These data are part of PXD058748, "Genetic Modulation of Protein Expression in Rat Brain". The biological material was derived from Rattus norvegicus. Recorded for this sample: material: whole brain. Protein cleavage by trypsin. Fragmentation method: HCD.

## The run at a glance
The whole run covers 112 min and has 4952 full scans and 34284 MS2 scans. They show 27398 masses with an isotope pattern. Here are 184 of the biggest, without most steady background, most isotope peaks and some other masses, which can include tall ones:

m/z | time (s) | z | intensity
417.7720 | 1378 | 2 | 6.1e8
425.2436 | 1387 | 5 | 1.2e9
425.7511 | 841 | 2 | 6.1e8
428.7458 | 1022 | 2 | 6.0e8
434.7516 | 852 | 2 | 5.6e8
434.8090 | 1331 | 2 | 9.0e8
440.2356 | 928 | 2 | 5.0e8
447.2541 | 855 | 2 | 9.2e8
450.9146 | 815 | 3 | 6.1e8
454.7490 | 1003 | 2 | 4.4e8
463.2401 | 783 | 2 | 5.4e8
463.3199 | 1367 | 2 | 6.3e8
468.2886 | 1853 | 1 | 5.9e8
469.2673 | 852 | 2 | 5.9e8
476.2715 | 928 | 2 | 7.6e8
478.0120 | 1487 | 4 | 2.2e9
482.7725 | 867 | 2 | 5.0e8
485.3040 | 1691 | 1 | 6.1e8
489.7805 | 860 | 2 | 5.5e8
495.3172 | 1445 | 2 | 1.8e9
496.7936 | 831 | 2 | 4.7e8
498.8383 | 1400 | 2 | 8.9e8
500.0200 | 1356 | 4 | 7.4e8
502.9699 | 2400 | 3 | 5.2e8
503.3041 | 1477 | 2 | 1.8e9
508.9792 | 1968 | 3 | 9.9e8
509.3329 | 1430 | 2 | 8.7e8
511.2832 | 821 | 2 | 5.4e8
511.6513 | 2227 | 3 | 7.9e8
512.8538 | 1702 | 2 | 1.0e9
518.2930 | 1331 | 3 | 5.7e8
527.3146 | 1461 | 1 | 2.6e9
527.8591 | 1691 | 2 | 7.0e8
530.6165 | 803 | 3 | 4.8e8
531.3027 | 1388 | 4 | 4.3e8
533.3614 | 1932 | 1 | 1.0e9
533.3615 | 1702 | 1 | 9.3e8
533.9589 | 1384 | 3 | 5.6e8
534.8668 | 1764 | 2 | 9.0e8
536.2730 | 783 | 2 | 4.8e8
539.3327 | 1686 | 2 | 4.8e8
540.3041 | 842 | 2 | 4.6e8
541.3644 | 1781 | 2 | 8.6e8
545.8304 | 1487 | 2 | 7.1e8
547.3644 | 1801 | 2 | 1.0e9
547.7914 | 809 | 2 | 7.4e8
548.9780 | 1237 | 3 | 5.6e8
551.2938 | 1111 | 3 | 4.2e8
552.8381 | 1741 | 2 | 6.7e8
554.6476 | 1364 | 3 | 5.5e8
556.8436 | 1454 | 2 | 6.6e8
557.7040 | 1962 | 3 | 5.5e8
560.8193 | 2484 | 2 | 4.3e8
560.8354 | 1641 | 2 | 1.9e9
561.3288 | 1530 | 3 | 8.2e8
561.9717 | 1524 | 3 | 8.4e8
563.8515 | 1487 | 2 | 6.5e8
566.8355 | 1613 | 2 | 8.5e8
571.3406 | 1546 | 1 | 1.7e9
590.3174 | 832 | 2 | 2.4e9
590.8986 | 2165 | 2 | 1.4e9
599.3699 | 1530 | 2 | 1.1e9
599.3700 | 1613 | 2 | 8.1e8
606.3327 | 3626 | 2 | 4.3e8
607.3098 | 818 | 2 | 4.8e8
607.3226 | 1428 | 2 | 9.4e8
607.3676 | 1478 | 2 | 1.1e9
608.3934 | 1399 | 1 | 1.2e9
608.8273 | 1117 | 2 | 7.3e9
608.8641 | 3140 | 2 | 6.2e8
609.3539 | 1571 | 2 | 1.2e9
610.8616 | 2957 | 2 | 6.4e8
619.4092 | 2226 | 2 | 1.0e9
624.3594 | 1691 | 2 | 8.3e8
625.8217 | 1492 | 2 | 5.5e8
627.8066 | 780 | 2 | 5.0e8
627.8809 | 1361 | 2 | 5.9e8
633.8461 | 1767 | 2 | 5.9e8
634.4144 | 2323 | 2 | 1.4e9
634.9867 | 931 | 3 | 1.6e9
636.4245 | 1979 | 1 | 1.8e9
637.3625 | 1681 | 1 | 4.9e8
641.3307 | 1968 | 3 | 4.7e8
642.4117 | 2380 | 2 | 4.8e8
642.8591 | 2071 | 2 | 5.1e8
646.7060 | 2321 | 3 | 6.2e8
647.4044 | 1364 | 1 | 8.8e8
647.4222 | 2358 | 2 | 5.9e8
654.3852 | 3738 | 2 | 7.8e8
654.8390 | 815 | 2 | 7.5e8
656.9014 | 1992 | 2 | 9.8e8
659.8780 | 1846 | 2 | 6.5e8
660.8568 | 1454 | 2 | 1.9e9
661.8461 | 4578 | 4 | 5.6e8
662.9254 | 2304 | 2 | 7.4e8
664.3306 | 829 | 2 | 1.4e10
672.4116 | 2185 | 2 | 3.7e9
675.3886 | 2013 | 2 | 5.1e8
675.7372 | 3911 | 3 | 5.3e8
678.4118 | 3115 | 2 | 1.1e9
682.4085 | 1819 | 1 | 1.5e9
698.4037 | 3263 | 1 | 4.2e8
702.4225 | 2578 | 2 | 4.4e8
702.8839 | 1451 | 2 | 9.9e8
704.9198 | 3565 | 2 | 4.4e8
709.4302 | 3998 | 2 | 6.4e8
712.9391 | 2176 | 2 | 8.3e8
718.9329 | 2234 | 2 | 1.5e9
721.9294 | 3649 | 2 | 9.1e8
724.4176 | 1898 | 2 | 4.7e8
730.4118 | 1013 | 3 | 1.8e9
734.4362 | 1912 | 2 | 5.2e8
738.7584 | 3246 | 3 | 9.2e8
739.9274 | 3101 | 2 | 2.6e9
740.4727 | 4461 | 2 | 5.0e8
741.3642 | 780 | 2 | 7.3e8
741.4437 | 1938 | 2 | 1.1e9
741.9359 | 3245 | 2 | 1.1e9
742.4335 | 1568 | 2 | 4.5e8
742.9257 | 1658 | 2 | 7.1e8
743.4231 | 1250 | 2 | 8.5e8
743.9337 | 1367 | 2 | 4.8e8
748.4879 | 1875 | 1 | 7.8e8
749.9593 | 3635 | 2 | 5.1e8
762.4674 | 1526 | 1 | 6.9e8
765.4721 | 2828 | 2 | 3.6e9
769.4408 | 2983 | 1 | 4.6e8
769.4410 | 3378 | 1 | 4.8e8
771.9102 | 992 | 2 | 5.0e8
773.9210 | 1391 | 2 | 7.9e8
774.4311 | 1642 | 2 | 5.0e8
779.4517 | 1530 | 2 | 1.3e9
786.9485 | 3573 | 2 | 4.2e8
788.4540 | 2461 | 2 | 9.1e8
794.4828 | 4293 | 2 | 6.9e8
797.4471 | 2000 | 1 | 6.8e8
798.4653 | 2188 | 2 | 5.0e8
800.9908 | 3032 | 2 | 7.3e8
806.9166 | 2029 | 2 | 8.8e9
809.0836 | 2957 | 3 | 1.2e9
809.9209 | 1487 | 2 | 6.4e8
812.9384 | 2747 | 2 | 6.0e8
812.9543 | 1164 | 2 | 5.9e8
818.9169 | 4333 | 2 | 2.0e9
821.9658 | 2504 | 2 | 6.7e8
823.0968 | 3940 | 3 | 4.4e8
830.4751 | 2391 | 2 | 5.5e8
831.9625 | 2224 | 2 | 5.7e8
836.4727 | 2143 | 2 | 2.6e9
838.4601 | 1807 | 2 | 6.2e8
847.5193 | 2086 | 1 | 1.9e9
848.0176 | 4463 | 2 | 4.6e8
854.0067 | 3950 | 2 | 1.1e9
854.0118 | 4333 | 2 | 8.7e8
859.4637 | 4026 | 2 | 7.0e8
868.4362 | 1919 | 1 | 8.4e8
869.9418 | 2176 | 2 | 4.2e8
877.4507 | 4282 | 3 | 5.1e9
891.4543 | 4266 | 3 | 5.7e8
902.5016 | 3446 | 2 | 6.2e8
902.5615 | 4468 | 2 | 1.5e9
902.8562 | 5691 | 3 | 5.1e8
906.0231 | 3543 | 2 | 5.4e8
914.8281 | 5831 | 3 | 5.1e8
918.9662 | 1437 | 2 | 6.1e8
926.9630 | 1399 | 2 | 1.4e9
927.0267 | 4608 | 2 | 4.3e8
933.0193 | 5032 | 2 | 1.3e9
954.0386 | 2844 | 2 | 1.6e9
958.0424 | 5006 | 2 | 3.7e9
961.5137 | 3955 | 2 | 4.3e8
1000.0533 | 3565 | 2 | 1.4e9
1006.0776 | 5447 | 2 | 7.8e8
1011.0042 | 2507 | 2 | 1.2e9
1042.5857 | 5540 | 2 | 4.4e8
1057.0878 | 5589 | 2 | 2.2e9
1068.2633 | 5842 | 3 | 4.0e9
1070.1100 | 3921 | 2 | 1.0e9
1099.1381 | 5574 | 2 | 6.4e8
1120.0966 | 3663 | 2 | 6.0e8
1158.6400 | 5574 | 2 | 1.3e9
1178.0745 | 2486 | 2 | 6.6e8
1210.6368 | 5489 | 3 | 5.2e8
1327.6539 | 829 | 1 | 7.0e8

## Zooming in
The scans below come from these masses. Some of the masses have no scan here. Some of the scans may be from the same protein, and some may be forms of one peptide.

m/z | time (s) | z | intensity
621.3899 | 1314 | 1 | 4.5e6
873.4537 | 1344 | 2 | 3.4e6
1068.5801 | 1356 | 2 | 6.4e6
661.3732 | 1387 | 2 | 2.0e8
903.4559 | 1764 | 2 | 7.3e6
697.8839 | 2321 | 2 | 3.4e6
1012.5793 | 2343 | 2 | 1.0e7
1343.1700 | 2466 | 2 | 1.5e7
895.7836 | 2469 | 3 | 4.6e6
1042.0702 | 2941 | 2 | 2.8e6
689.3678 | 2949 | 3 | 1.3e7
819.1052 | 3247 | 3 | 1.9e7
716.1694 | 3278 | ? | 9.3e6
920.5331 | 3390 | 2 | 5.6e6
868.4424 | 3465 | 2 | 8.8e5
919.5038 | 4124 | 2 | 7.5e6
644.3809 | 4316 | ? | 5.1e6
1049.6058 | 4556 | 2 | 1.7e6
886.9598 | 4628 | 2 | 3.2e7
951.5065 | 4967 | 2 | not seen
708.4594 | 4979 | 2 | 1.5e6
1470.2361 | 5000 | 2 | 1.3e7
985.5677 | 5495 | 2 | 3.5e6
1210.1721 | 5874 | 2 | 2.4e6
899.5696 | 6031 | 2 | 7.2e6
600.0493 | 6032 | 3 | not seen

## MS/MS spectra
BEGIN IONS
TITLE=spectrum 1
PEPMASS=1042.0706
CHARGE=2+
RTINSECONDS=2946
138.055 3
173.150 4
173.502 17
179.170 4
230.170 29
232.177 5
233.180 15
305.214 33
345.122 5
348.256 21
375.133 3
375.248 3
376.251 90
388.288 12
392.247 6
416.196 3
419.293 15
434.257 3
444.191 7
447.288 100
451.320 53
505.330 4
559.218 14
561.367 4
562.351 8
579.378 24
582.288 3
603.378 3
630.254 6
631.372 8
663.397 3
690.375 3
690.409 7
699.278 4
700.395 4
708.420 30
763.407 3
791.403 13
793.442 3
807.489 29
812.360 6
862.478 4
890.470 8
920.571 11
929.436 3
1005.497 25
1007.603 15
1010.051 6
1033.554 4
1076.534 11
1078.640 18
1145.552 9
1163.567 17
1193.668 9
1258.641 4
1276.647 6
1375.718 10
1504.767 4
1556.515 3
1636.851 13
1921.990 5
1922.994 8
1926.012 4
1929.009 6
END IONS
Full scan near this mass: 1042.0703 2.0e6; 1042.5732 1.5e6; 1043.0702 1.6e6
Match: (tmtpro)-AAPSC(cam)VDASIVEQK(tmtpro)
Certainty: very high, 99%
Source protein: TAFA chemokine like family member 2 (Tafa2, A0A8I6AGP0)
Interpreted peaks:
| m/z | ion |
|---|---|
| 451.320 | y1 |
| 579.378 | y2 |
| 708.420 | y3 |
| 807.489 | y4 |
| 920.571 | y5 |
| 1007.603 | y6 |
| 1078.640 | y7 |
| 1193.668 | y8 |
| 1636.851 | y12 |
| 376.251 | b1 |
| 447.288 | b2 |
| 631.372 | b4 |
| 791.403 | b5 |
| 890.470 | b6 |
| 1005.497 | b7 |
| 1076.534 | b8 |
| 1163.567 | b9 |
| 1276.647 | b10 |
| 1375.718 | b11 |
| 1504.767 | b12 |
| 561.367 | y2-H2O |
| 562.351 | y2-NH3 |
| 690.409 | y3-H2O |
| 1145.552 | b9-H2O |
| 1258.641 | b10-H2O |
| 348.256 | a1 |
| 419.293 | a2 |
| 603.378 | a4 |
| 763.407 | a5 |
| 862.478 | a6 |
| 1033.554 | precursor-NH3(2+) |
| 345.122 | internal PSC(cam) |
| 375.133 | internal C(cam)VD |
| 444.191 | internal PSC(cam)V |
| 559.218 | internal PSC(cam)VD |
| 630.254 | internal PSC(cam)VDA |
| 305.214 | intact tag |

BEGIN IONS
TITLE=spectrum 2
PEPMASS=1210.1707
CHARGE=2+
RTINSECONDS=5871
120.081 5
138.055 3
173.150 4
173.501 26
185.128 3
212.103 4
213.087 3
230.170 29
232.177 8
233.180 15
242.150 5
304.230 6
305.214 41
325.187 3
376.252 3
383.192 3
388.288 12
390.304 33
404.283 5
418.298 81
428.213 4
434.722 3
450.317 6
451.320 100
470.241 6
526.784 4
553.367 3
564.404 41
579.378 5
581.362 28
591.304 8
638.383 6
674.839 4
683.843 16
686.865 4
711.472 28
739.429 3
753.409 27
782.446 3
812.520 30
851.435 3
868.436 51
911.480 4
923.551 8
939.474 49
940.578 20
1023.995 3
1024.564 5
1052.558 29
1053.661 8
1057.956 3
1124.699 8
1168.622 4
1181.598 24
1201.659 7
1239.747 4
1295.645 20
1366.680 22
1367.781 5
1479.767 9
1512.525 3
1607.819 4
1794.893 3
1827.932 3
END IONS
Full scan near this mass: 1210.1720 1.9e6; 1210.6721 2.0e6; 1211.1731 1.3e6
Match: (tmtpro)-LYGDDALENALQTFIK(tmtpro)
Certainty: very high, 99%
Source protein: Exportin 7 (Xpo7, A0A0G2JWA3)
Interpreted peaks:
| m/z | ion |
|---|---|
| 451.320 | y1 |
| 564.404 | y2 |
| 711.472 | y3 |
| 812.520 | y4 |
| 940.578 | y5 |
| 1053.661 | y6 |
| 1124.699 | y7 |
| 1367.781 | y9 |
| 418.298 | b1 |
| 581.362 | b2 |
| 638.383 | b3 |
| 753.409 | b4 |
| 868.436 | b5 |
| 939.474 | b6 |
| 1052.558 | b7 |
| 1181.598 | b8 |
| 1295.645 | b9 |
| 1366.680 | b10 |
| 1479.767 | b11 |
| 1607.819 | b12 |
| 923.551 | y5-NH3 |
| 911.480 | y14-NH3(2+) |
| 390.304 | a1 |
| 553.367 | a2 |
| 1024.564 | a7 |
| 1201.659 | precursor-NH3(2+) |
| 185.128 | internal AL |
| 242.150 | internal LQ |
| 428.213 | internal ALEN |
| 120.081 | imm F |
| 305.214 | intact tag |

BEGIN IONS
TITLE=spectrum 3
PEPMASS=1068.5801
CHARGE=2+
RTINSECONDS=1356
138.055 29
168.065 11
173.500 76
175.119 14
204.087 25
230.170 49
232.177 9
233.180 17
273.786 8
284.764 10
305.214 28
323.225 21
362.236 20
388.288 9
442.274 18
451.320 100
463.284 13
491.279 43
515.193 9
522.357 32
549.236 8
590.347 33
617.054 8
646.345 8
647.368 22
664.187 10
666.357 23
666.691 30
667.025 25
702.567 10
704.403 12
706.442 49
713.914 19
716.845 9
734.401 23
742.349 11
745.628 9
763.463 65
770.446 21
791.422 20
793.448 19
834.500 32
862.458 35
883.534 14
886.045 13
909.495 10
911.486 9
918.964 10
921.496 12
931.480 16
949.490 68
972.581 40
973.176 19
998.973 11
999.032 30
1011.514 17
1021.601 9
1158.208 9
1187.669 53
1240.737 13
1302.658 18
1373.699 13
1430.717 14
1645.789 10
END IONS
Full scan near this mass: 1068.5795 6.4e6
Match: (tmtpro)-GEVGSGASPGAQAGPSAK(tmtpro)
Certainty: very high, 99%
Source protein: Ubiquitin carboxyl-terminal hydrolase 19 (Usp19, Q6J1Y9)
Interpreted peaks:
| m/z | ion |
|---|---|
| 451.320 | y1 |
| 522.357 | y2 |
| 706.442 | y4 |
| 763.463 | y5 |
| 834.500 | y6 |
| 1187.669 | y10 |
| 362.236 | b1 |
| 491.279 | b2 |
| 590.347 | b3 |
| 647.368 | b4 |
| 734.401 | b5 |
| 791.422 | b6 |
| 862.458 | b7 |
| 949.490 | b8 |
| 1302.658 | b12 |
| 1373.699 | b13 |
| 1430.717 | b14 |
| 931.480 | b8-H2O |
| 463.284 | a2 |
| 921.496 | a8 |
| 305.214 | intact tag |

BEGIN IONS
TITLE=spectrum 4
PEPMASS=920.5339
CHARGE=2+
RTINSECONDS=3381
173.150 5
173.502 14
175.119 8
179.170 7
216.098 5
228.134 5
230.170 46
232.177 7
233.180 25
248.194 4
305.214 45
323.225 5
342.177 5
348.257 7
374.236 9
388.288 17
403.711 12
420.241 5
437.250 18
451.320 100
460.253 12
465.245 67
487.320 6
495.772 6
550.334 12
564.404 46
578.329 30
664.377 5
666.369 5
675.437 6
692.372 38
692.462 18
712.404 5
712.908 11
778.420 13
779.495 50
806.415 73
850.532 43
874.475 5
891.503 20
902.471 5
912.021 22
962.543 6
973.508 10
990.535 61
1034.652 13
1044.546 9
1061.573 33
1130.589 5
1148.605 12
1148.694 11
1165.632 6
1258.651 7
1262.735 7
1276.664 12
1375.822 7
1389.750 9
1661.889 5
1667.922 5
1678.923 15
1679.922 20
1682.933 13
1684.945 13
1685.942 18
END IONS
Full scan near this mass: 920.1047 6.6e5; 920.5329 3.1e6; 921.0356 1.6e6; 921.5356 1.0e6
Match: (tmtpro)-C(cam)LNNLAASQLK(tmtpro)
Certainty: very high, 99%
Source protein: Peptidyl-prolyl cis-trans isomerase FKBP8 (Fkbp8, Q3B7U9)
Interpreted peaks:
| m/z | ion |
|---|---|
| 451.320 | y1 |
| 564.404 | y2 |
| 692.462 | y3 |
| 779.495 | y4 |
| 850.532 | y5 |
| 1034.652 | y7 |
| 1148.694 | y8 |
| 1262.735 | y9 |
| 1375.822 | y10 |
| 465.245 | b1 |
| 578.329 | b2 |
| 692.372 | b3 |
| 806.415 | b4 |
| 990.535 | b6 |
| 1061.573 | b7 |
| 1148.605 | b8 |
| 1276.664 | b9 |
| 1389.750 | b10 |
| 675.437 | y3-NH3 |
| 902.471 | b5-NH3 |
| 973.508 | b6-NH3 |
| 1044.546 | b7-NH3 |
| 1130.589 | b8-H2O |
| 1258.651 | b9-H2O |
| 437.250 | a1 |
| 550.334 | a2 |
| 664.377 | a3 |
| 778.420 | a4 |
| 962.543 | a6 |
| 912.021 | precursor-NH3(2+) |
| 216.098 | internal SQ |
| 228.134 | internal LN |
| 342.177 | internal LNN |
| 305.214 | intact tag |

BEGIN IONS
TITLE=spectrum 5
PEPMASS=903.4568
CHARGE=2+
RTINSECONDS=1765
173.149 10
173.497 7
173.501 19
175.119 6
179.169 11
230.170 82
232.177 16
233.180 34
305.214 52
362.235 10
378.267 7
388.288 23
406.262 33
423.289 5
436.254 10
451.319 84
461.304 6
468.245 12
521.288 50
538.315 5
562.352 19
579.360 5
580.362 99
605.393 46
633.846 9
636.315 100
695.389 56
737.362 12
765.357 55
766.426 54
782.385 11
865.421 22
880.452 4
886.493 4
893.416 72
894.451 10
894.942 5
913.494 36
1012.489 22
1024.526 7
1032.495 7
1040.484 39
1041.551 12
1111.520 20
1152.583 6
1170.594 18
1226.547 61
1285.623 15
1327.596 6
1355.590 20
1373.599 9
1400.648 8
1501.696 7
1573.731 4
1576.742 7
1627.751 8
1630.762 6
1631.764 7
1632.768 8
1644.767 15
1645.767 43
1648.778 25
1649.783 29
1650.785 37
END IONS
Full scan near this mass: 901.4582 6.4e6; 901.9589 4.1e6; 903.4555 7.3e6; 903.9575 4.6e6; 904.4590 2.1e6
Match: (tmtpro)-TDDEQFADEK(tmtpro)
Certainty: very high, 99%
Source protein: Calcium binding protein 39-like (Cab39l, F7FIZ4)
Interpreted peaks:
| m/z | ion |
|---|---|
| 451.319 | y1 |
| 580.362 | y2 |
| 695.389 | y3 |
| 766.426 | y4 |
| 913.494 | y5 |
| 1041.551 | y6 |
| 1170.594 | y7 |
| 1285.623 | y8 |
| 1400.648 | y9 |
| 406.262 | b1 |
| 521.288 | b2 |
| 636.315 | b3 |
| 765.357 | b4 |
| 893.416 | b5 |
| 1040.484 | b6 |
| 1111.520 | b7 |
| 1226.547 | b8 |
| 1355.590 | b9 |
| 562.352 | y2-H2O |
| 1024.526 | y6-NH3 |
| 1152.583 | y7-H2O |
| 378.267 | a1 |
| 737.362 | a4 |
| 865.421 | a5 |
| 1012.489 | a6 |
| 1327.596 | a9 |
| 894.451 | precursor-H2O(2+) |
| 894.942 | precursor-NH3(2+) |
| 305.214 | intact tag |

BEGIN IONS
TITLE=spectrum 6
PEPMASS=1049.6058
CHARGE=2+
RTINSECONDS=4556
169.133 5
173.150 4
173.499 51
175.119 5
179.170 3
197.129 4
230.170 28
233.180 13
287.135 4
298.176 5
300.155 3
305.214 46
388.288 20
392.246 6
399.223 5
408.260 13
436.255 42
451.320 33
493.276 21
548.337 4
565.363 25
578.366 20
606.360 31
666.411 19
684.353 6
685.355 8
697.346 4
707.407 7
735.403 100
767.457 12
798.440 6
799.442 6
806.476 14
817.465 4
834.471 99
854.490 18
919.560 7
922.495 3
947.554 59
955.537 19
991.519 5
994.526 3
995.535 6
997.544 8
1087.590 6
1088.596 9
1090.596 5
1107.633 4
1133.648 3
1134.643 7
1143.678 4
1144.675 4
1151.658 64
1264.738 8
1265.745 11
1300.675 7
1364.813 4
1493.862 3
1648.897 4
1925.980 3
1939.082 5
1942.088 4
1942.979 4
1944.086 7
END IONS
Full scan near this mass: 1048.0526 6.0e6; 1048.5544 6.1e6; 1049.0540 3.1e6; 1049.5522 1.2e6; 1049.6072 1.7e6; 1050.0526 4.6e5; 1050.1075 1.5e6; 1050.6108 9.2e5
Match: (tmtpro)-MGLEVIPVTSTTNK(tmtpro)
Certainty: very high, 99%
Source protein: Pre-mRNA 3'-end-processing factor FIP1 (Fip1l1, Q5U317)
Interpreted peaks:
| m/z | ion |
|---|---|
| 451.320 | y1 |
| 565.363 | y2 |
| 666.411 | y3 |
| 767.457 | y4 |
| 854.490 | y5 |
| 955.537 | y6 |
| 1151.658 | y8 |
| 1264.738 | y9 |
| 436.255 | b1 |
| 493.276 | b2 |
| 606.360 | b3 |
| 735.403 | b4 |
| 834.471 | b5 |
| 947.554 | b6 |
| 1143.678 | b8 |
| 548.337 | y2-NH3 |
| 1133.648 | y8-H2O |
| 408.260 | a1 |
| 578.366 | a3 |
| 707.407 | a4 |
| 806.476 | a5 |
| 919.560 | a6 |
| 169.133 | internal PV-CO |
| 197.129 | internal PV |
| 298.176 | internal PVT |
| 300.155 | internal GLE |
| 399.223 | internal GLEV |
| 305.214 | intact tag |
| 1144.675 | b8 13C |
| 1265.745 | y9 13C |

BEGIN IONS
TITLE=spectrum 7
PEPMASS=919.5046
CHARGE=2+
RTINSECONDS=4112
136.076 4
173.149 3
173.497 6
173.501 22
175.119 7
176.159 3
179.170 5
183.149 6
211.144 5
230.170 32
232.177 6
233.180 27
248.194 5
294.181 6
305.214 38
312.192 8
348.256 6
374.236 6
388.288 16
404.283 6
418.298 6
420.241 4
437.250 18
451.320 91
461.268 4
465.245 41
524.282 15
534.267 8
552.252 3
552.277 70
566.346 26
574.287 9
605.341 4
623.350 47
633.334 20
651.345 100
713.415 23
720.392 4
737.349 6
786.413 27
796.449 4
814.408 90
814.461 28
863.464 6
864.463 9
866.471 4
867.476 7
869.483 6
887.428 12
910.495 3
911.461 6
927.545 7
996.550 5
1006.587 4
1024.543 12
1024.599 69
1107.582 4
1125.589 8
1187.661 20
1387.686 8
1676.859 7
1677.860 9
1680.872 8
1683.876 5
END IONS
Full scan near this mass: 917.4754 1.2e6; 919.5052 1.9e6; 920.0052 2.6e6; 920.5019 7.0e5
Match: (tmtpro)-C(cam)SVYPLTFDK(tmtpro)
Certainty: very high, 99%
Source protein: Guanine nucleotide-binding protein subunit beta-5 (Gnb5, P62882)
Interpreted peaks:
| m/z | ion |
|---|---|
| 451.320 | y1 |
| 566.346 | y2 |
| 713.415 | y3 |
| 814.461 | y4 |
| 927.545 | y5 |
| 1024.599 | y6 |
| 1187.661 | y7 |
| 465.245 | b1 |
| 552.277 | b2 |
| 651.345 | b3 |
| 814.408 | b4 |
| 911.461 | b5 |
| 1024.543 | b6 |
| 1125.589 | b7 |
| 1387.686 | b9 |
| 796.449 | y4-H2O |
| 1006.587 | y6-H2O |
| 534.267 | b2-H2O |
| 633.334 | b3-H2O |
| 1107.582 | b7-H2O |
| 437.250 | a1 |
| 524.282 | a2 |
| 623.350 | a3 |
| 786.413 | a4 |
| 996.550 | a6 |
| 910.495 | precursor-H2O(2+) |
| 183.149 | internal PL-CO |
| 211.144 | internal PL |
| 294.181 | internal PLT-H2O |
| 312.192 | internal PLT |
| 574.287 | internal PLTFD |
| 136.076 | imm Y |
| 305.214 | intact tag |

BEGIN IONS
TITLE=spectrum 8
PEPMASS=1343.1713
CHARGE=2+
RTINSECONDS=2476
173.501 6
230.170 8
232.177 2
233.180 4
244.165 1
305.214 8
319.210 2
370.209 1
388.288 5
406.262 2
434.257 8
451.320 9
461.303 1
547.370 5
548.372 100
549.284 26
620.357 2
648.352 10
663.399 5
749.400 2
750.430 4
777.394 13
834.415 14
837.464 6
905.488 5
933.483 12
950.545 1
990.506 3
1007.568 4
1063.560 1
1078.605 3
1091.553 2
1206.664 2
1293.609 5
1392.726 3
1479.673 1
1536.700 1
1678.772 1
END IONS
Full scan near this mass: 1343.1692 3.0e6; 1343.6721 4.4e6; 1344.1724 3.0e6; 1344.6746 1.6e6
Match: (tmtpro)-EDVEGVGTSDGEGAAGLSSDPK(tmtpro)
Certainty: very high, 99%
Source protein: Anaphase-promoting complex subunit CDC26 (Cdc26, Q6YDN7)
Interpreted peaks:
| m/z | ion |
|---|---|
| 451.320 | y1 |
| 548.372 | y2 |
| 663.399 | y3 |
| 750.430 | y4 |
| 837.464 | y5 |
| 950.545 | y6 |
| 1007.568 | y7 |
| 1078.605 | y8 |
| 1206.664 | y10 |
| 1392.726 | y12 |
| 434.257 | b1 |
| 549.284 | b2 |
| 648.352 | b3 |
| 777.394 | b4 |
| 834.415 | b5 |
| 933.483 | b6 |
| 990.506 | b7 |
| 1091.553 | b8 |
| 1293.609 | b10 |
| 1479.673 | b12 |
| 1536.700 | b13 |
| 1678.772 | b15 |
| 406.262 | a1 |
| 620.357 | a3 |
| 749.400 | a4 |
| 905.488 | a6 |
| 1063.560 | a8 |
| 305.214 | intact tag |

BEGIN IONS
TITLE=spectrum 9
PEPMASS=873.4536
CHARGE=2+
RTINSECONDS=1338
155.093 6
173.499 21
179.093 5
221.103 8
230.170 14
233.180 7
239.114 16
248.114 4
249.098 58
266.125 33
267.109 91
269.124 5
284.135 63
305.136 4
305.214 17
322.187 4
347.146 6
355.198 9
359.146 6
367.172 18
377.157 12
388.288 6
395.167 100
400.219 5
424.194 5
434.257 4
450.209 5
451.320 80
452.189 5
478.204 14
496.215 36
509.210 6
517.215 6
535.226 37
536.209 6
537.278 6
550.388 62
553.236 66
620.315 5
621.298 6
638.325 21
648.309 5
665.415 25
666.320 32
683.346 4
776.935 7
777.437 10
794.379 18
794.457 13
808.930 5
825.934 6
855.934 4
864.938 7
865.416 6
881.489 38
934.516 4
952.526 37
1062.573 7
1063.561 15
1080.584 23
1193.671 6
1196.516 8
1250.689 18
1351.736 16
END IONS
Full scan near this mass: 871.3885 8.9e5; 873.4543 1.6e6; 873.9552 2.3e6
Match: (ac)-SHQTGIQASEDVK(tmtpro)
Certainty: very high, 99%
Source protein: Twinfilin-1 (Twf1, Q5RJR2)
Interpreted peaks:
| m/z | ion |
|---|---|
| 451.320 | y1 |
| 550.388 | y2 |
| 665.415 | y3 |
| 794.457 | y4 |
| 881.489 | y5 |
| 952.526 | y6 |
| 1080.584 | y7 |
| 1193.671 | y8 |
| 1250.689 | y9 |
| 1351.736 | y10 |
| 808.930 | y12(2+) |
| 267.109 | b2 |
| 395.167 | b3 |
| 496.215 | b4 |
| 553.236 | b5 |
| 666.320 | b6 |
| 794.379 | b7 |
| 865.416 | b8 |
| 1196.516 | b11 |
| 777.437 | y4-NH3 |
| 934.516 | y6-H2O |
| 1062.573 | y7-H2O |
| 1063.561 | y7-NH3 |
| 249.098 | b2-H2O |
| 377.157 | b3-H2O |
| 478.204 | b4-H2O |
| 535.226 | b5-H2O |
| 536.209 | b5-NH3 |
| 239.114 | a2 |
| 367.172 | a3 |
| 638.325 | a6 |
| 864.938 | precursor-NH3(2+) |
| 266.125 | internal HQ |
| 400.219 | internal QTGI |
| 424.194 | internal HQTG |
| 305.214 | intact tag |

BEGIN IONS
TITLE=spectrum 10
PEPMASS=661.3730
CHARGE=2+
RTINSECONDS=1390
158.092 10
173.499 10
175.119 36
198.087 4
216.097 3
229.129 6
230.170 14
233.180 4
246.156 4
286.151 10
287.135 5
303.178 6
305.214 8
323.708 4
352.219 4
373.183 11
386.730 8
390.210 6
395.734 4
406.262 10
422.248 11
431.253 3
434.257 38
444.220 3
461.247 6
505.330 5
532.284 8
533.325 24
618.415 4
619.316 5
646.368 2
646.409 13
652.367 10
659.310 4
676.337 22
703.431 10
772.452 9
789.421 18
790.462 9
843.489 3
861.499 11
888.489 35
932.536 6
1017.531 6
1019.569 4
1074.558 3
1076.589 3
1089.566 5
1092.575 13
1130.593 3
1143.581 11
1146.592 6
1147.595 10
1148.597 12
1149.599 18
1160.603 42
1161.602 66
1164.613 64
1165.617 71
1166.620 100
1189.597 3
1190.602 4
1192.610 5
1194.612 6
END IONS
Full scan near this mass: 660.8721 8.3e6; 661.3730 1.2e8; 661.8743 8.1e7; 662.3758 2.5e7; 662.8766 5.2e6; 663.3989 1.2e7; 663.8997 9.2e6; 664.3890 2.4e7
Match: (tmtpro)-EVLGSAASGAR
Certainty: very high, 99%
Source protein: Calcium-dependent secretion activator 1 (Cadps, Q62717)
Interpreted peaks:
| m/z | ion |
|---|---|
| 175.119 | y1 |
| 246.156 | y2 |
| 303.178 | y3 |
| 390.210 | y4 |
| 461.247 | y5 |
| 532.284 | y6 |
| 619.316 | y7 |
| 676.337 | y8 |
| 789.421 | y9 |
| 888.489 | y10 |
| 434.257 | b1 |
| 533.325 | b2 |
| 646.409 | b3 |
| 703.431 | b4 |
| 790.462 | b5 |
| 861.499 | b6 |
| 932.536 | b7 |
| 1019.569 | b8 |
| 1076.589 | b9 |
| 158.092 | y1-NH3 |
| 229.129 | y2-NH3 |
| 286.151 | y3-NH3 |
| 373.183 | y4-NH3 |
| 444.220 | y5-NH3 |
| 659.310 | y8-NH3 |
| 772.452 | b5-H2O |
| 843.489 | b6-H2O |
| 406.262 | a1 |
| 505.330 | a2 |
| 618.415 | a3 |
| 652.367 | precursor-H2O(2+) |
| 198.087 | internal GSA-H2O |
| 216.097 | internal GSA |
| 287.135 | internal GSAA |
| 305.214 | intact tag |

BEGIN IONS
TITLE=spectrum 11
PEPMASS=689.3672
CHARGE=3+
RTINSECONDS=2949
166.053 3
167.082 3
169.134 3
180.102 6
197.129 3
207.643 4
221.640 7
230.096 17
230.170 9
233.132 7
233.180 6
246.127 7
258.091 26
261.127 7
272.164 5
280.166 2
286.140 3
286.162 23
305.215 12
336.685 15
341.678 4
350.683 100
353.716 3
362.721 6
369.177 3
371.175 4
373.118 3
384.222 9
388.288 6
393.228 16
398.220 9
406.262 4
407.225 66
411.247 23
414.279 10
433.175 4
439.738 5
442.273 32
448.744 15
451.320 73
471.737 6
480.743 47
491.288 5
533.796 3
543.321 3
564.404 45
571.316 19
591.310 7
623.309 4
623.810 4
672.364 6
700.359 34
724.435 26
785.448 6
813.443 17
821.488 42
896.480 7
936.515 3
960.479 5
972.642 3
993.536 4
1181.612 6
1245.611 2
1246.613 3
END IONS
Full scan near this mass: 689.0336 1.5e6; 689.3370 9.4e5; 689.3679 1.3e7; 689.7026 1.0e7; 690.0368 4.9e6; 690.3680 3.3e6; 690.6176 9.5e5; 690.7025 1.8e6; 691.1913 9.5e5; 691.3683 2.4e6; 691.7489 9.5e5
Match: (tmtpro)-HEELM(ox)LGDPC(cam)LK(tmtpro)
Certainty: very high, 99%
Source protein: Bifunctional glutamate/proline--tRNA ligase (Eprs1, A0A8I6GJ92)
Interpreted peaks:
| m/z | ion |
|---|---|
| 451.320 | y1 |
| 564.404 | y2 |
| 724.435 | y3 |
| 362.721 | y3(2+) |
| 821.488 | y4 |
| 411.247 | y4(2+) |
| 936.515 | y5 |
| 993.536 | y6 |
| 442.273 | b1 |
| 221.640 | b1(2+) |
| 571.316 | b2 |
| 286.162 | b2(2+) |
| 700.359 | b3 |
| 350.683 | b3(2+) |
| 813.443 | b4 |
| 407.225 | b4(2+) |
| 960.479 | b5 |
| 480.743 | b5(2+) |
| 1245.611 | b8 |
| 623.309 | b8(2+) |
| 341.678 | b3-H2O(2+) |
| 398.220 | b4-H2O(2+) |
| 896.480 | b5-CH4SO |
| 471.737 | b5-H2O(2+) |
| 1181.612 | b8-CH4SO |
| 414.279 | a1 |
| 543.321 | a2 |
| 672.364 | a3 |
| 785.448 | a4 |
| 230.096 | internal PC(cam)-CO |
| 233.132 | internal LM(ox)-CO |
| 258.091 | internal PC(cam) |
| 261.127 | internal LM(ox) |
| 286.140 | internal LGD |
| 371.175 | internal PC(cam)L |
| 373.118 | internal DPC(cam) |
| 433.175 | internal M(ox)LGD |
| 305.215 | intact tag |
| 623.810 | b8(2+) 13C |
| 1246.613 | b8 13C |

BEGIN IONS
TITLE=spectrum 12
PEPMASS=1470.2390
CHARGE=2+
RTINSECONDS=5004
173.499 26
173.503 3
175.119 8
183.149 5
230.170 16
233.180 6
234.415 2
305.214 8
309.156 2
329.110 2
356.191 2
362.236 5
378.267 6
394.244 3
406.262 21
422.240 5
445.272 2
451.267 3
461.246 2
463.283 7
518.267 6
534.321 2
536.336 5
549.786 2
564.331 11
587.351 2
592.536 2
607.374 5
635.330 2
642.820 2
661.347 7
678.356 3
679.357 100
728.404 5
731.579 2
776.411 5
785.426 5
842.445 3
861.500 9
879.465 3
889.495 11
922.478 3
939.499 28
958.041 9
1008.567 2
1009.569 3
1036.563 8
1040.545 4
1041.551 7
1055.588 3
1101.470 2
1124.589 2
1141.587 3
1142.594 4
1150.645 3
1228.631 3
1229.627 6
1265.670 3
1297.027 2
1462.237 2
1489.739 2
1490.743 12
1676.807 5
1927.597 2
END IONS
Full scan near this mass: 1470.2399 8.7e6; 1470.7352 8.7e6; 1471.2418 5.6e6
Match: (tmtpro)-TGTDPIFIDADFNSTTPGGPIGGQTR
Certainty: very high, 99%
Source protein: Surfeit locus protein 1 (Surf1, Q9QXU2)
Interpreted peaks:
| m/z | ion |
|---|---|
| 175.119 | y1 |
| 461.246 | y4 |
| 518.267 | y5 |
| 728.404 | y7 |
| 785.426 | y8 |
| 842.445 | y9 |
| 939.499 | y10 |
| 1040.545 | y11 |
| 1141.587 | y12 |
| 1228.631 | y13 |
| 1489.739 | y15 |
| 406.262 | b1 |
| 463.283 | b2 |
| 564.331 | b3 |
| 679.357 | b4 |
| 776.411 | b5 |
| 889.495 | b6 |
| 1036.563 | b7 |
| 922.478 | y10-NH3 |
| 445.272 | b2-H2O |
| 661.347 | b4-H2O |
| 378.267 | a1 |
| 536.336 | a3 |
| 861.500 | a6 |
| 1008.567 | a7 |
| 309.156 | internal PGGP |
| 356.191 | internal IGGQ |
| 422.240 | internal PGGPI |
| 305.214 | intact tag |

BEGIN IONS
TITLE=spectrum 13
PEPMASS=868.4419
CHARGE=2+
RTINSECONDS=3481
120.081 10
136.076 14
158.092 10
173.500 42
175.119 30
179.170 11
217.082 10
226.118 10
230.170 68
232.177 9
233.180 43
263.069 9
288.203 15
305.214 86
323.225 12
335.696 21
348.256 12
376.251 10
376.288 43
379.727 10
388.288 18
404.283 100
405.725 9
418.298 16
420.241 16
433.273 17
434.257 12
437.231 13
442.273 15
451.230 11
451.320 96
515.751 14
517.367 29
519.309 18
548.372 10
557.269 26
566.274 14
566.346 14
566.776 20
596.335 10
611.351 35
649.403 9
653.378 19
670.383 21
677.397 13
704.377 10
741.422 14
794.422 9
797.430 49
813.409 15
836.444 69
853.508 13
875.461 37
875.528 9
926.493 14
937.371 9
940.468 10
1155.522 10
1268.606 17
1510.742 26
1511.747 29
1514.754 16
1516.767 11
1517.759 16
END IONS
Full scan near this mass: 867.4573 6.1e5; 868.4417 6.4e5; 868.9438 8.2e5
Match: (tmtpro)-VLC(cam)M(ox)DWC(cam)K(tmtpro)
Certainty: very high, 98%
Source protein: Guanine nucleotide-binding protein subunit beta-5 (Gnb5, P62882)
Interpreted peaks:
| m/z | ion |
|---|---|
| 451.320 | y1 |
| 611.351 | y2 |
| 797.430 | y3 |
| 404.283 | b1 |
| 517.367 | b2 |
| 677.397 | b3 |
| 1155.522 | y6-CH4SO |
| 1268.606 | y7-CH4SO |
| 875.461 | b5-CH4SO |
| 376.288 | a1 |
| 649.403 | a3 |
| 836.444 | precursor-CH4SO(2+) |
| 305.214 | intact tag |

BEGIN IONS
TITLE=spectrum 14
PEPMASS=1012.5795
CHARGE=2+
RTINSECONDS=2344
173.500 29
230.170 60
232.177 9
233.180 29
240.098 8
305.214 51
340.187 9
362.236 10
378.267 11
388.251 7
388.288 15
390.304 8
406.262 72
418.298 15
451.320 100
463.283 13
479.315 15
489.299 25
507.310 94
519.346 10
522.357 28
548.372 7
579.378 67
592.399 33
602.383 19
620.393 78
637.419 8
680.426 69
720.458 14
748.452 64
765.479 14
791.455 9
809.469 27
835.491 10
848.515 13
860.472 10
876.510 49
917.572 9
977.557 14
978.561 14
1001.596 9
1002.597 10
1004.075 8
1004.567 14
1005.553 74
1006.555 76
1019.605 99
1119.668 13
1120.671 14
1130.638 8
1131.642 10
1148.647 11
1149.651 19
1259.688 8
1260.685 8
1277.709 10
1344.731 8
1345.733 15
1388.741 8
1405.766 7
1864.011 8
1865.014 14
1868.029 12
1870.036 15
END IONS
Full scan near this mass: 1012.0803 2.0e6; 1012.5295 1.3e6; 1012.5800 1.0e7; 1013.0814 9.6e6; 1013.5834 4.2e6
Match: (tmtpro)-TTIQQEPLETGAK(tmtpro)
Certainty: very high, 99%
Source protein: YLP motif-containing protein 1 (Ylpm1, A0A0G2JYQ3)
Interpreted peaks:
| m/z | ion |
|---|---|
| 451.320 | y1 |
| 522.357 | y2 |
| 579.378 | y3 |
| 680.426 | y4 |
| 809.469 | y5 |
| 1019.605 | y7 |
| 1148.647 | y8 |
| 406.262 | b1 |
| 507.310 | b2 |
| 620.393 | b3 |
| 748.452 | b4 |
| 876.510 | b5 |
| 1005.553 | b6 |
| 1344.731 | b9 |
| 791.455 | y5-H2O |
| 1001.596 | y7-H2O |
| 1130.638 | y8-H2O |
| 1259.688 | y9-NH3 |
| 489.299 | b2-H2O |
| 602.383 | b3-H2O |
| 378.267 | a1 |
| 479.315 | a2 |
| 592.399 | a3 |
| 720.458 | a4 |
| 848.515 | a5 |
| 977.557 | a6 |
| 1004.075 | precursor-NH3(2+) |
| 340.187 | internal EPL |
| 305.214 | intact tag |
| 978.561 | a6 13C |
| 1002.597 | y7-H2O 13C |
| 1006.555 | b6 13C |
| 1131.642 | y8-H2O 13C |
| 1260.685 | y9-NH3 13C |

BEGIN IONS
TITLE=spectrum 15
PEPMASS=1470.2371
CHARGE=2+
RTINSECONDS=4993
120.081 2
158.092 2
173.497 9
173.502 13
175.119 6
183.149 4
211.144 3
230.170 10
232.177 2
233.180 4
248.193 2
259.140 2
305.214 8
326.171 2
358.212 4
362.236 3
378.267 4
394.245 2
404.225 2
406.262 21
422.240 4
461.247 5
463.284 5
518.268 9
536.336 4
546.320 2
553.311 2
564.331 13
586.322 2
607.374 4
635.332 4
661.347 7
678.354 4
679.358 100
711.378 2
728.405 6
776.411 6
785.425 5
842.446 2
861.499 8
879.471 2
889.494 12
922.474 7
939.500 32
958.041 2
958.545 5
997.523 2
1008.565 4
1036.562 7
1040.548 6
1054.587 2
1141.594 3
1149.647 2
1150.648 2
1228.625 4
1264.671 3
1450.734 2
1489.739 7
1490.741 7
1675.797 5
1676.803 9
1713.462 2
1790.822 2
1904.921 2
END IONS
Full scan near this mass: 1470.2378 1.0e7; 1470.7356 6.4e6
Same precursor as scan 12 and at about the same time. The peaks in common include that scan's y7, y8, y9, y10, y11, y12, y13 and y15.
Match: (tmtpro)-TGTDPIFIDADFNSTTPGGPIGGQTR
Certainty: very high, 99%
Source protein: Surfeit locus protein 1 (Surf1, Q9QXU2)
Interpreted peaks:
| m/z | ion |
|---|---|
| 175.119 | y1 |
| 404.225 | y3 |
| 461.247 | y4 |
| 518.268 | y5 |
| 728.405 | y7 |
| 785.425 | y8 |
| 842.446 | y9 |
| 939.500 | y10 |
| 1040.548 | y11 |
| 1141.594 | y12 |
| 1228.625 | y13 |
| 1489.739 | y15 |
| 1675.797 | y17 |
| 1790.822 | y18 |
| 406.262 | b1 |
| 463.284 | b2 |
| 564.331 | b3 |
| 679.358 | b4 |
| 776.411 | b5 |
| 889.494 | b6 |
| 1036.562 | b7 |
| 1149.647 | b8 |
| 1264.671 | b9 |
| 1450.734 | b11 |
| 158.092 | y1-NH3 |
| 259.140 | y2-NH3 |
| 711.378 | y7-NH3 |
| 922.474 | y10-NH3 |
| 546.320 | b3-H2O |
| 661.347 | b4-H2O |
| 378.267 | a1 |
| 536.336 | a3 |
| 861.499 | a6 |
| 1008.565 | a7 |
| 183.149 | internal PI-CO |
| 211.144 | internal PI |
| 326.171 | internal DPI |
| 358.212 | internal PIF |
| 422.240 | internal PGGPI |
| 586.322 | internal PIFID |
| 120.081 | imm F |
| 305.214 | intact tag |
| 1150.648 | b8 13C |
| 1490.741 | y15 13C |

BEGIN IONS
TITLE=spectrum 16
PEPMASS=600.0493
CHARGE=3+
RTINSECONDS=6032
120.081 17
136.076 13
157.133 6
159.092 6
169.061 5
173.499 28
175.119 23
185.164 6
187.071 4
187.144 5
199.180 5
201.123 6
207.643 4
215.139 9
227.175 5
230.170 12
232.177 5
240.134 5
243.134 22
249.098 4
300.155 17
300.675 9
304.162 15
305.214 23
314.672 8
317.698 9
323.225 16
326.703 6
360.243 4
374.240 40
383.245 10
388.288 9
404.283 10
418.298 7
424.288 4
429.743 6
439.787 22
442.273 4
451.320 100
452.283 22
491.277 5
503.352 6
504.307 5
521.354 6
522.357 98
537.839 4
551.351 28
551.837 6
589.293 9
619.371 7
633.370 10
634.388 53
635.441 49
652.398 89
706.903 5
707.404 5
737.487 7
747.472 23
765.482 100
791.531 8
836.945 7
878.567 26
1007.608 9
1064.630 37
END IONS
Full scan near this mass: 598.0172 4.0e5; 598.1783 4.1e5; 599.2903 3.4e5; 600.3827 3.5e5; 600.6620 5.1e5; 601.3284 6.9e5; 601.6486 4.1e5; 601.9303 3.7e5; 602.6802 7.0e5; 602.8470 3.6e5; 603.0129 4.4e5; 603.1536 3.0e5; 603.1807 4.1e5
Match: (tmtpro)-FVTILEGVLAK(tmtpro)
Certainty: very high, 99%
Source protein: Calcium-dependent secretion activator 1 (Cadps, Q62717)
Interpreted peaks:
| m/z | ion |
|---|---|
| 451.320 | y1 |
| 522.357 | y2 |
| 635.441 | y3 |
| 791.531 | y5 |
| 452.283 | b1 |
| 551.351 | b2 |
| 652.398 | b3 |
| 765.482 | b4 |
| 878.567 | b5 |
| 1007.608 | b6 |
| 1064.630 | b7 |
| 634.388 | b3-H2O |
| 747.472 | b4-H2O |
| 424.288 | a1 |
| 737.487 | a4 |
| 169.061 | internal EG-H2O |
| 187.071 | internal EG |
| 187.144 | internal TI-CO |
| 199.180 | internal IL-CO |
| 201.123 | internal VT |
| 215.139 | internal TI |
| 227.175 | internal IL |
| 243.134 | internal LE |
| 300.155 | internal LEG |
| 120.081 | imm F |
| 305.214 | intact tag |

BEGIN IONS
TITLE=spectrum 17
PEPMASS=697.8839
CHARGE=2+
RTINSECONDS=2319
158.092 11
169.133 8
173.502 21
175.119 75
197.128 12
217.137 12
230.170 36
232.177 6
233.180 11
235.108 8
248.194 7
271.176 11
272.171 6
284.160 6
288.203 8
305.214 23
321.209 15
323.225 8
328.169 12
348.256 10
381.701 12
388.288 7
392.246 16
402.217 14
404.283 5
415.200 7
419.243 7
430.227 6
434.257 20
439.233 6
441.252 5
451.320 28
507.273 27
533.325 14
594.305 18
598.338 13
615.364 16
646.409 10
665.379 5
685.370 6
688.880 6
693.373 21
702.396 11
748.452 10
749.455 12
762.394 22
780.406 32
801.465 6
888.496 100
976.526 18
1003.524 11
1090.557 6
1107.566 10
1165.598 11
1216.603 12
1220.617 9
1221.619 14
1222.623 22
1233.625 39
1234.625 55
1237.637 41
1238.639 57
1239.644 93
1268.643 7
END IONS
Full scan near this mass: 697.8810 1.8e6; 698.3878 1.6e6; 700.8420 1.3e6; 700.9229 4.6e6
Match: (tmtpro)-SDSVSPVMIR
Certainty: very high, 99%
Source protein: Ubiquitin carboxyl-terminal hydrolase 19 (Usp19, Q6J1Y9)
Interpreted peaks:
| m/z | ion |
|---|---|
| 175.119 | y1 |
| 288.203 | y2 |
| 419.243 | y3 |
| 615.364 | y5 |
| 702.396 | y6 |
| 801.465 | y7 |
| 888.496 | y8 |
| 1003.524 | y9 |
| 392.246 | b1 |
| 507.273 | b2 |
| 594.305 | b3 |
| 693.373 | b4 |
| 780.406 | b5 |
| 976.526 | b7 |
| 1107.566 | b8 |
| 158.092 | y1-NH3 |
| 271.176 | y2-NH3 |
| 402.217 | y3-NH3 |
| 598.338 | y5-NH3 |
| 685.370 | y6-NH3 |
| 762.394 | b5-H2O |
| 665.379 | a4 |
| 688.880 | precursor-H2O(2+) |
| 284.160 | internal VSP |
| 328.169 | internal PVM |
| 415.200 | internal SPVM |
| 441.252 | internal PVMI |
| 305.214 | intact tag |

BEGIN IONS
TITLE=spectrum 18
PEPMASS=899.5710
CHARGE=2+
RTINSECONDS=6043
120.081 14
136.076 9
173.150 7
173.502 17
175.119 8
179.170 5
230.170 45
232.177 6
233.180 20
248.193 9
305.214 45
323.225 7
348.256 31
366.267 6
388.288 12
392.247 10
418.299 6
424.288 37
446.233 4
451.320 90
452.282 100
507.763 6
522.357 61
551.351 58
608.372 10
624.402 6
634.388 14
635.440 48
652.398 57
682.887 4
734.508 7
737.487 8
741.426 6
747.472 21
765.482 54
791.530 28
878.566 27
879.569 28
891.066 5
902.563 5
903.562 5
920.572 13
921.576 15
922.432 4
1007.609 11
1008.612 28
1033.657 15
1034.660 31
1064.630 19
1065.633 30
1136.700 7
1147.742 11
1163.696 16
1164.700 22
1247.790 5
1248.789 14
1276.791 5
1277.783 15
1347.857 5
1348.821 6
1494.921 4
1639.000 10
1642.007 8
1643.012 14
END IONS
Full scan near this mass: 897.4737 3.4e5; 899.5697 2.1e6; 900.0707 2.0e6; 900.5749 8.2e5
Same neutral mass as scan 16, in a different charge state and at about the same time. Shared peaks include that scan's b4, b5, b6, b7, y1, y2, y3 and y5.
Match: (tmtpro)-FVTILEGVLAK(tmtpro)
Certainty: very high, 99%
Source protein: Calcium-dependent secretion activator 1 (Cadps, Q62717)
Interpreted peaks:
| m/z | ion |
|---|---|
| 451.320 | y1 |
| 522.357 | y2 |
| 635.440 | y3 |
| 734.508 | y4 |
| 791.530 | y5 |
| 920.572 | y6 |
| 1033.657 | y7 |
| 1247.790 | y9 |
| 624.402 | y9(2+) |
| 452.282 | b1 |
| 551.351 | b2 |
| 652.398 | b3 |
| 765.482 | b4 |
| 878.566 | b5 |
| 1007.609 | b6 |
| 1064.630 | b7 |
| 1163.696 | b8 |
| 1276.791 | b9 |
| 902.563 | y6-H2O |
| 634.388 | b3-H2O |
| 747.472 | b4-H2O |
| 424.288 | a1 |
| 737.487 | a4 |
| 1248.789 | a9 |
| 120.081 | imm F |
| 305.214 | intact tag |
| 879.569 | b5 13C |
| 903.562 | y6-H2O 13C |
| 921.576 | y6 13C |
| 1164.700 | b8 13C |

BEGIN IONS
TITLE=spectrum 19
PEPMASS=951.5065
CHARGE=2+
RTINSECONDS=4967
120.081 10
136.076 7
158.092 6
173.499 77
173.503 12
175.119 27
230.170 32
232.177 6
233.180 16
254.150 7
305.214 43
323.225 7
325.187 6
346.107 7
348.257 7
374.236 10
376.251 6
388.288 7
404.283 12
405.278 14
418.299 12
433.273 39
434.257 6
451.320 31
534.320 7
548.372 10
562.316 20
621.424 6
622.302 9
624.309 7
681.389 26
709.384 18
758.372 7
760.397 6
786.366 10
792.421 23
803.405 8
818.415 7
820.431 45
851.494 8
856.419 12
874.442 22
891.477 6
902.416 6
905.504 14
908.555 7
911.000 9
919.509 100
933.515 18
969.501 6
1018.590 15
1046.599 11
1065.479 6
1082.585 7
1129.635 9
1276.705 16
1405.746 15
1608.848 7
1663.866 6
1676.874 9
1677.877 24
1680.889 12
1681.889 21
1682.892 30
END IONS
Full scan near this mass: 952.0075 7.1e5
Match: (tmtpro)-QEFM(ox)ILPVGASSFR
Certainty: very high, 99%
Source protein: Alpha-enolase (Eno1, P04764)
Interpreted peaks:
| m/z | ion |
|---|---|
| 175.119 | y1 |
| 624.309 | y6 |
| 820.431 | y8 |
| 933.515 | y9 |
| 1046.599 | y10 |
| 433.273 | b1 |
| 562.316 | b2 |
| 709.384 | b3 |
| 856.419 | b4 |
| 969.501 | b5 |
| 1082.585 | b6 |
| 158.092 | y1-NH3 |
| 803.405 | y8-NH3 |
| 1129.635 | y11-CH4SO |
| 1276.705 | y12-CH4SO |
| 1405.746 | y13-CH4SO |
| 792.421 | b4-CH4SO |
| 905.504 | b5-CH4SO |
| 1018.590 | b6-CH4SO |
| 405.278 | a1 |
| 534.320 | a2 |
| 681.389 | a3 |
| 919.509 | precursor-CH4SO(2+) |
| 254.150 | internal PVG |
| 325.187 | internal PVGA |
| 120.081 | imm F |
| 305.214 | intact tag |

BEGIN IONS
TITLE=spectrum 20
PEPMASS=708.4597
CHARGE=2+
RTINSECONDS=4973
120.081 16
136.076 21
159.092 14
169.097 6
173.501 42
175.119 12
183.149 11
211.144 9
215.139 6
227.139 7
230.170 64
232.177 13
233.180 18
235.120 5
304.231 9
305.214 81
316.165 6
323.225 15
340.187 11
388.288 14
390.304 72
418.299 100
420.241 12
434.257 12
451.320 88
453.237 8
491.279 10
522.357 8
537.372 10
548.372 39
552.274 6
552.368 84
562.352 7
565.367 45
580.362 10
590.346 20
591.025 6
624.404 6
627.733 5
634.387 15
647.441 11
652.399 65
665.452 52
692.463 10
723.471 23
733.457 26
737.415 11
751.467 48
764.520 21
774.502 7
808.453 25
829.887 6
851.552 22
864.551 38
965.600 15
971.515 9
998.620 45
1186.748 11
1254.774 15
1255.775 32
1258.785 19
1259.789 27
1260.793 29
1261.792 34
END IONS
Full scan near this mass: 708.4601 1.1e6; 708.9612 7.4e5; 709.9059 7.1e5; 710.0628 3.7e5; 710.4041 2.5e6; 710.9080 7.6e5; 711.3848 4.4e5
Match: (tmtpro)-IFSVITK(tmtpro)
Certainty: very high, 99%
Source protein: Ras GTPase-activating protein 3 (Rasa3, Q9QYJ2)
Interpreted peaks:
| m/z | ion |
|---|---|
| 451.320 | y1 |
| 552.368 | y2 |
| 665.452 | y3 |
| 764.520 | y4 |
| 851.552 | y5 |
| 998.620 | y6 |
| 418.299 | b1 |
| 565.367 | b2 |
| 652.399 | b3 |
| 751.467 | b4 |
| 864.551 | b5 |
| 965.600 | b6 |
| 647.441 | y3-H2O |
| 634.387 | b3-H2O |
| 733.457 | b4-H2O |
| 390.304 | a1 |
| 537.372 | a2 |
| 624.404 | a3 |
| 723.471 | a4 |
| 215.139 | internal IT |
| 120.081 | imm F |
| 305.214 | intact tag |

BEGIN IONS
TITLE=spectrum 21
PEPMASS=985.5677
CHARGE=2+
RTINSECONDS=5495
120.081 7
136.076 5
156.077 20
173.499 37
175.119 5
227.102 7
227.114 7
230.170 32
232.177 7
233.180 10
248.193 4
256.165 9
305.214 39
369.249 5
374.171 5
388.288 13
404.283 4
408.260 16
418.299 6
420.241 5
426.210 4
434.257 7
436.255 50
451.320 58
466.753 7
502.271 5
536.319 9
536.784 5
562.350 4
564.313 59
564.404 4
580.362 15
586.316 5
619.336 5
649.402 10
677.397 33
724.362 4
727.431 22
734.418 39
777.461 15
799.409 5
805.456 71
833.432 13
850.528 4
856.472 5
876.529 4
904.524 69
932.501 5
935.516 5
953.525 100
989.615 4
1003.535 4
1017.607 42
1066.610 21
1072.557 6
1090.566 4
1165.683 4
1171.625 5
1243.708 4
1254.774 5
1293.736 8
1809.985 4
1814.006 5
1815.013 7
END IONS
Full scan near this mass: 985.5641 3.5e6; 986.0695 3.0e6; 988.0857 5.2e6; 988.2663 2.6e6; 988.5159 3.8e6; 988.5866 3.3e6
Match: (tmtpro)-MQLGAVLPEFEK(tmtpro)
Certainty: very high, 99%
Source protein: Solute carrier family 25 member 16 (Slc25a16, P16261)
Interpreted peaks:
| m/z | ion |
|---|---|
| 451.320 | y1 |
| 580.362 | y2 |
| 727.431 | y3 |
| 856.472 | y4 |
| 953.525 | y5 |
| 1066.610 | y6 |
| 1165.683 | y7 |
| 1293.736 | y9 |
| 436.255 | b1 |
| 564.313 | b2 |
| 677.397 | b3 |
| 734.418 | b4 |
| 805.456 | b5 |
| 904.524 | b6 |
| 1017.607 | b7 |
| 1243.708 | b9 |
| 562.350 | y2-H2O |
| 935.516 | y5-H2O |
| 408.260 | a1 |
| 536.319 | a2 |
| 649.402 | a3 |
| 777.461 | a5 |
| 876.529 | a6 |
| 989.615 | a7 |
| 227.102 | internal PE |
| 374.171 | internal PEF |
| 120.081 | imm F |
| 305.214 | intact tag |

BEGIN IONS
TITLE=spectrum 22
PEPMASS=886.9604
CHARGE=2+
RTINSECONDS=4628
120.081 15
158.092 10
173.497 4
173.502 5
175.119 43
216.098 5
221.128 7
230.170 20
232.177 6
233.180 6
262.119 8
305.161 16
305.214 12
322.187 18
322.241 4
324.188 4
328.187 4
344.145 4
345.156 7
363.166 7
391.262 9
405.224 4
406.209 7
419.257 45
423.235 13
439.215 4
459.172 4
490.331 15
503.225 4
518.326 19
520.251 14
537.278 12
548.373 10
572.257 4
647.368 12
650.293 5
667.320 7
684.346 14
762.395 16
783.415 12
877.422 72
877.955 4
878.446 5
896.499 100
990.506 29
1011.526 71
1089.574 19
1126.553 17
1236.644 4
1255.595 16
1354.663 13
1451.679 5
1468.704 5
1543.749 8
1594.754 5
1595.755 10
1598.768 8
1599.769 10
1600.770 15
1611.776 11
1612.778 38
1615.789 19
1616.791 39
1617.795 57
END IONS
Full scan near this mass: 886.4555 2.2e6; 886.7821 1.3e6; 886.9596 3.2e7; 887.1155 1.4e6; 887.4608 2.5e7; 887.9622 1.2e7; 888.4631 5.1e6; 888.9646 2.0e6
Match: (tmtpro)-NVEDDIVFNTFR
Certainty: very high, 99%
Source protein: Pro-MCH (Pmch, P14200)
Interpreted peaks:
| m/z | ion |
|---|---|
| 175.119 | y1 |
| 322.187 | y2 |
| 423.235 | y3 |
| 537.278 | y4 |
| 684.346 | y5 |
| 783.415 | y6 |
| 896.499 | y7 |
| 1011.526 | y8 |
| 1126.553 | y9 |
| 1255.595 | y10 |
| 1354.663 | y11 |
| 419.257 | b1 |
| 518.326 | b2 |
| 647.368 | b3 |
| 762.395 | b4 |
| 877.422 | b5 |
| 990.506 | b6 |
| 1089.574 | b7 |
| 1236.644 | b8 |
| 158.092 | y1-NH3 |
| 305.161 | y2-NH3 |
| 405.224 | y3-H2O |
| 406.209 | y3-NH3 |
| 520.251 | y4-NH3 |
| 667.320 | y5-NH3 |
| 391.262 | a1 |
| 490.331 | a2 |
| 877.955 | precursor-H2O(2+) |
| 878.446 | precursor-NH3(2+) |
| 216.098 | internal NT |
| 262.119 | internal FN |
| 328.187 | internal DIV |
| 344.145 | internal VED |
| 345.156 | internal FNT-H2O |
| 363.166 | internal FNT |
| 459.172 | internal VEDD |
| 120.081 | imm F |
| 305.214 | intact tag |

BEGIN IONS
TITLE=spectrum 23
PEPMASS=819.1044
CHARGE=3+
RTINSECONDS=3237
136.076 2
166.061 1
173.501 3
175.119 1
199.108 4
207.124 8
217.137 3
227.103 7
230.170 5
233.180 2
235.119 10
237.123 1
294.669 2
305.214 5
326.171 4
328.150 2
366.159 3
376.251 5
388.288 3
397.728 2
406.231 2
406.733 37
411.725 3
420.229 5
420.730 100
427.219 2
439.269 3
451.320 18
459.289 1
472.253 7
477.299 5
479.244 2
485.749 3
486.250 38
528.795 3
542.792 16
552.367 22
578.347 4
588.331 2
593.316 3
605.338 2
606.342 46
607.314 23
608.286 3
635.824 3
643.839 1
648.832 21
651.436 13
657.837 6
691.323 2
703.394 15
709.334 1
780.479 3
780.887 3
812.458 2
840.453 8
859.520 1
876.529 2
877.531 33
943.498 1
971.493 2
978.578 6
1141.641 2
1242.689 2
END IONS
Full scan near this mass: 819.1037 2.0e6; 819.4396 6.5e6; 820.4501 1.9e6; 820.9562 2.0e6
Match: (tmtpro)-ATEPHMLETYTPEVTK(tmtpro)
Certainty: very high, 99%
Source protein: Exportin 7 (Xpo7, A0A0G2JWA3)
Interpreted peaks:
| m/z | ion |
|---|---|
| 451.320 | y1 |
| 552.367 | y2 |
| 651.436 | y3 |
| 780.479 | y4 |
| 877.531 | y5 |
| 439.269 | y5(2+) |
| 978.578 | y6 |
| 1141.641 | y7 |
| 1242.689 | y8 |
| 376.251 | b1 |
| 477.299 | b2 |
| 606.342 | b3 |
| 703.394 | b4 |
| 840.453 | b5 |
| 420.730 | b5(2+) |
| 971.493 | b6 |
| 486.250 | b6(2+) |
| 542.792 | b7(2+) |
| 607.314 | b8(2+) |
| 657.837 | b9(2+) |
| 859.520 | y5-H2O |
| 459.289 | b2-H2O |
| 588.331 | b3-H2O |
| 411.725 | b5-H2O(2+) |
| 648.832 | b9-H2O(2+) |
| 780.887 | b11-H2O(2+) |
| 578.347 | a3 |
| 812.458 | a5 |
| 943.498 | a6 |
| 199.108 | internal TP |
| 207.124 | internal PH-CO |
| 227.103 | internal EP |
| 235.119 | internal PH |
| 326.171 | internal PEV |
| 328.150 | internal TEP |
| 366.159 | internal PHM |
| 427.219 | internal TPEV |
| 479.244 | internal PHML |
| 608.286 | internal PHMLE |
| 709.334 | internal PHMLET |
| 136.076 | imm Y |
| 305.214 | intact tag |

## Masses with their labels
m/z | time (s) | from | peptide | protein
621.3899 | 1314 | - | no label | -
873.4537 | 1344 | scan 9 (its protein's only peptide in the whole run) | (ac)-SHQTGIQASEDVK(tmtpro) | Twf1 (rests on one peptide)
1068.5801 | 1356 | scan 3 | (tmtpro)-GEVGSGASPGAQAGPSAK(tmtpro) | Usp19
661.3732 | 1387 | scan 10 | (tmtpro)-EVLGSAASGAR | Cadps
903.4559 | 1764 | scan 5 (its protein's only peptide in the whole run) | (tmtpro)-TDDEQFADEK(tmtpro) | Cab39l (rests on one peptide)
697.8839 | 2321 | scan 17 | (tmtpro)-SDSVSPVMIR | Usp19
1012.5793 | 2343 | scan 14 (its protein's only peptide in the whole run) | (tmtpro)-TTIQQEPLETGAK(tmtpro) | Ylpm1 (rests on one peptide)
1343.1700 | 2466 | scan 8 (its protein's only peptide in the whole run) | (tmtpro)-EDVEGVGTSDGEGAAGLSSDPK(tmtpro) | Cdc26 (rests on one peptide)
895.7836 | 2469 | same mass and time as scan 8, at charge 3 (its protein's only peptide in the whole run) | (tmtpro)-EDVEGVGTSDGEGAAGLSSDPK(tmtpro) | Cdc26 (rests on one peptide)
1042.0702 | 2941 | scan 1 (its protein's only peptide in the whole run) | (tmtpro)-AAPSC(cam)VDASIVEQK(tmtpro) | Tafa2 (rests on one peptide)
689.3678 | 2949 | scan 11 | (tmtpro)-HEELM(ox)LGDPC(cam)LK(tmtpro) | Eprs1
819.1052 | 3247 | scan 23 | (tmtpro)-ATEPHMLETYTPEVTK(tmtpro) | Xpo7
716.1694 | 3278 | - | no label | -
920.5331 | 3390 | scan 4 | (tmtpro)-C(cam)LNNLAASQLK(tmtpro) | Fkbp8
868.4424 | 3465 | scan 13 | (tmtpro)-VLC(cam)M(ox)DWC(cam)K(tmtpro) | Gnb5
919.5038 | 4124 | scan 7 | (tmtpro)-C(cam)SVYPLTFDK(tmtpro) | Gnb5
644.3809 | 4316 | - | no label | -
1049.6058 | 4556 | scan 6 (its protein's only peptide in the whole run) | (tmtpro)-MGLEVIPVTSTTNK(tmtpro) | Fip1l1 (rests on one peptide)
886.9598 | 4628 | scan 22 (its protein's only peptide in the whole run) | (tmtpro)-NVEDDIVFNTFR | Pmch (rests on one peptide)
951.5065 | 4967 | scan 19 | (tmtpro)-QEFM(ox)ILPVGASSFR | Eno1
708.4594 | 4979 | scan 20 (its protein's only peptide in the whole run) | (tmtpro)-IFSVITK(tmtpro) | Rasa3 (rests on one peptide)
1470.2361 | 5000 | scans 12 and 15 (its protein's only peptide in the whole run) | (tmtpro)-TGTDPIFIDADFNSTTPGGPIGGQTR | Surf1 (rests on one peptide)
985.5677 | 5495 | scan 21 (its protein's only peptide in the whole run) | (tmtpro)-MQLGAVLPEFEK(tmtpro) | Slc25a16 (rests on one peptide)
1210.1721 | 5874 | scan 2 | (tmtpro)-LYGDDALENALQTFIK(tmtpro) | Xpo7
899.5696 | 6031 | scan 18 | (tmtpro)-FVTILEGVLAK(tmtpro) | Cadps
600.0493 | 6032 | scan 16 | (tmtpro)-FVTILEGVLAK(tmtpro) | Cadps

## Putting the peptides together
- Scans 2 and 23: 2 peptides of Exportin 7 (Xpo7, A0A0G2JWA3). These scans cover residues 396-411 and 856-871 of its 1088 residues.
- Scans 3 and 17: 2 peptides of Ubiquitin carboxyl-terminal hydrolase 19 (Usp19, Q6J1Y9). These scans cover residues 190-207 and 279-288 of its 1357 residues.
- Scans 7 and 13: 2 peptides of Guanine nucleotide-binding protein subunit beta-5 (Gnb5, P62882). These scans cover residues 66-73 and 129-138 of its 353 residues.
- Scans 10, 16 and 18: 2 peptides of Calcium-dependent secretion activator 1 (Cadps, Q62717). These scans cover residues 22-32 and 1121-1131 of its 1289 residues.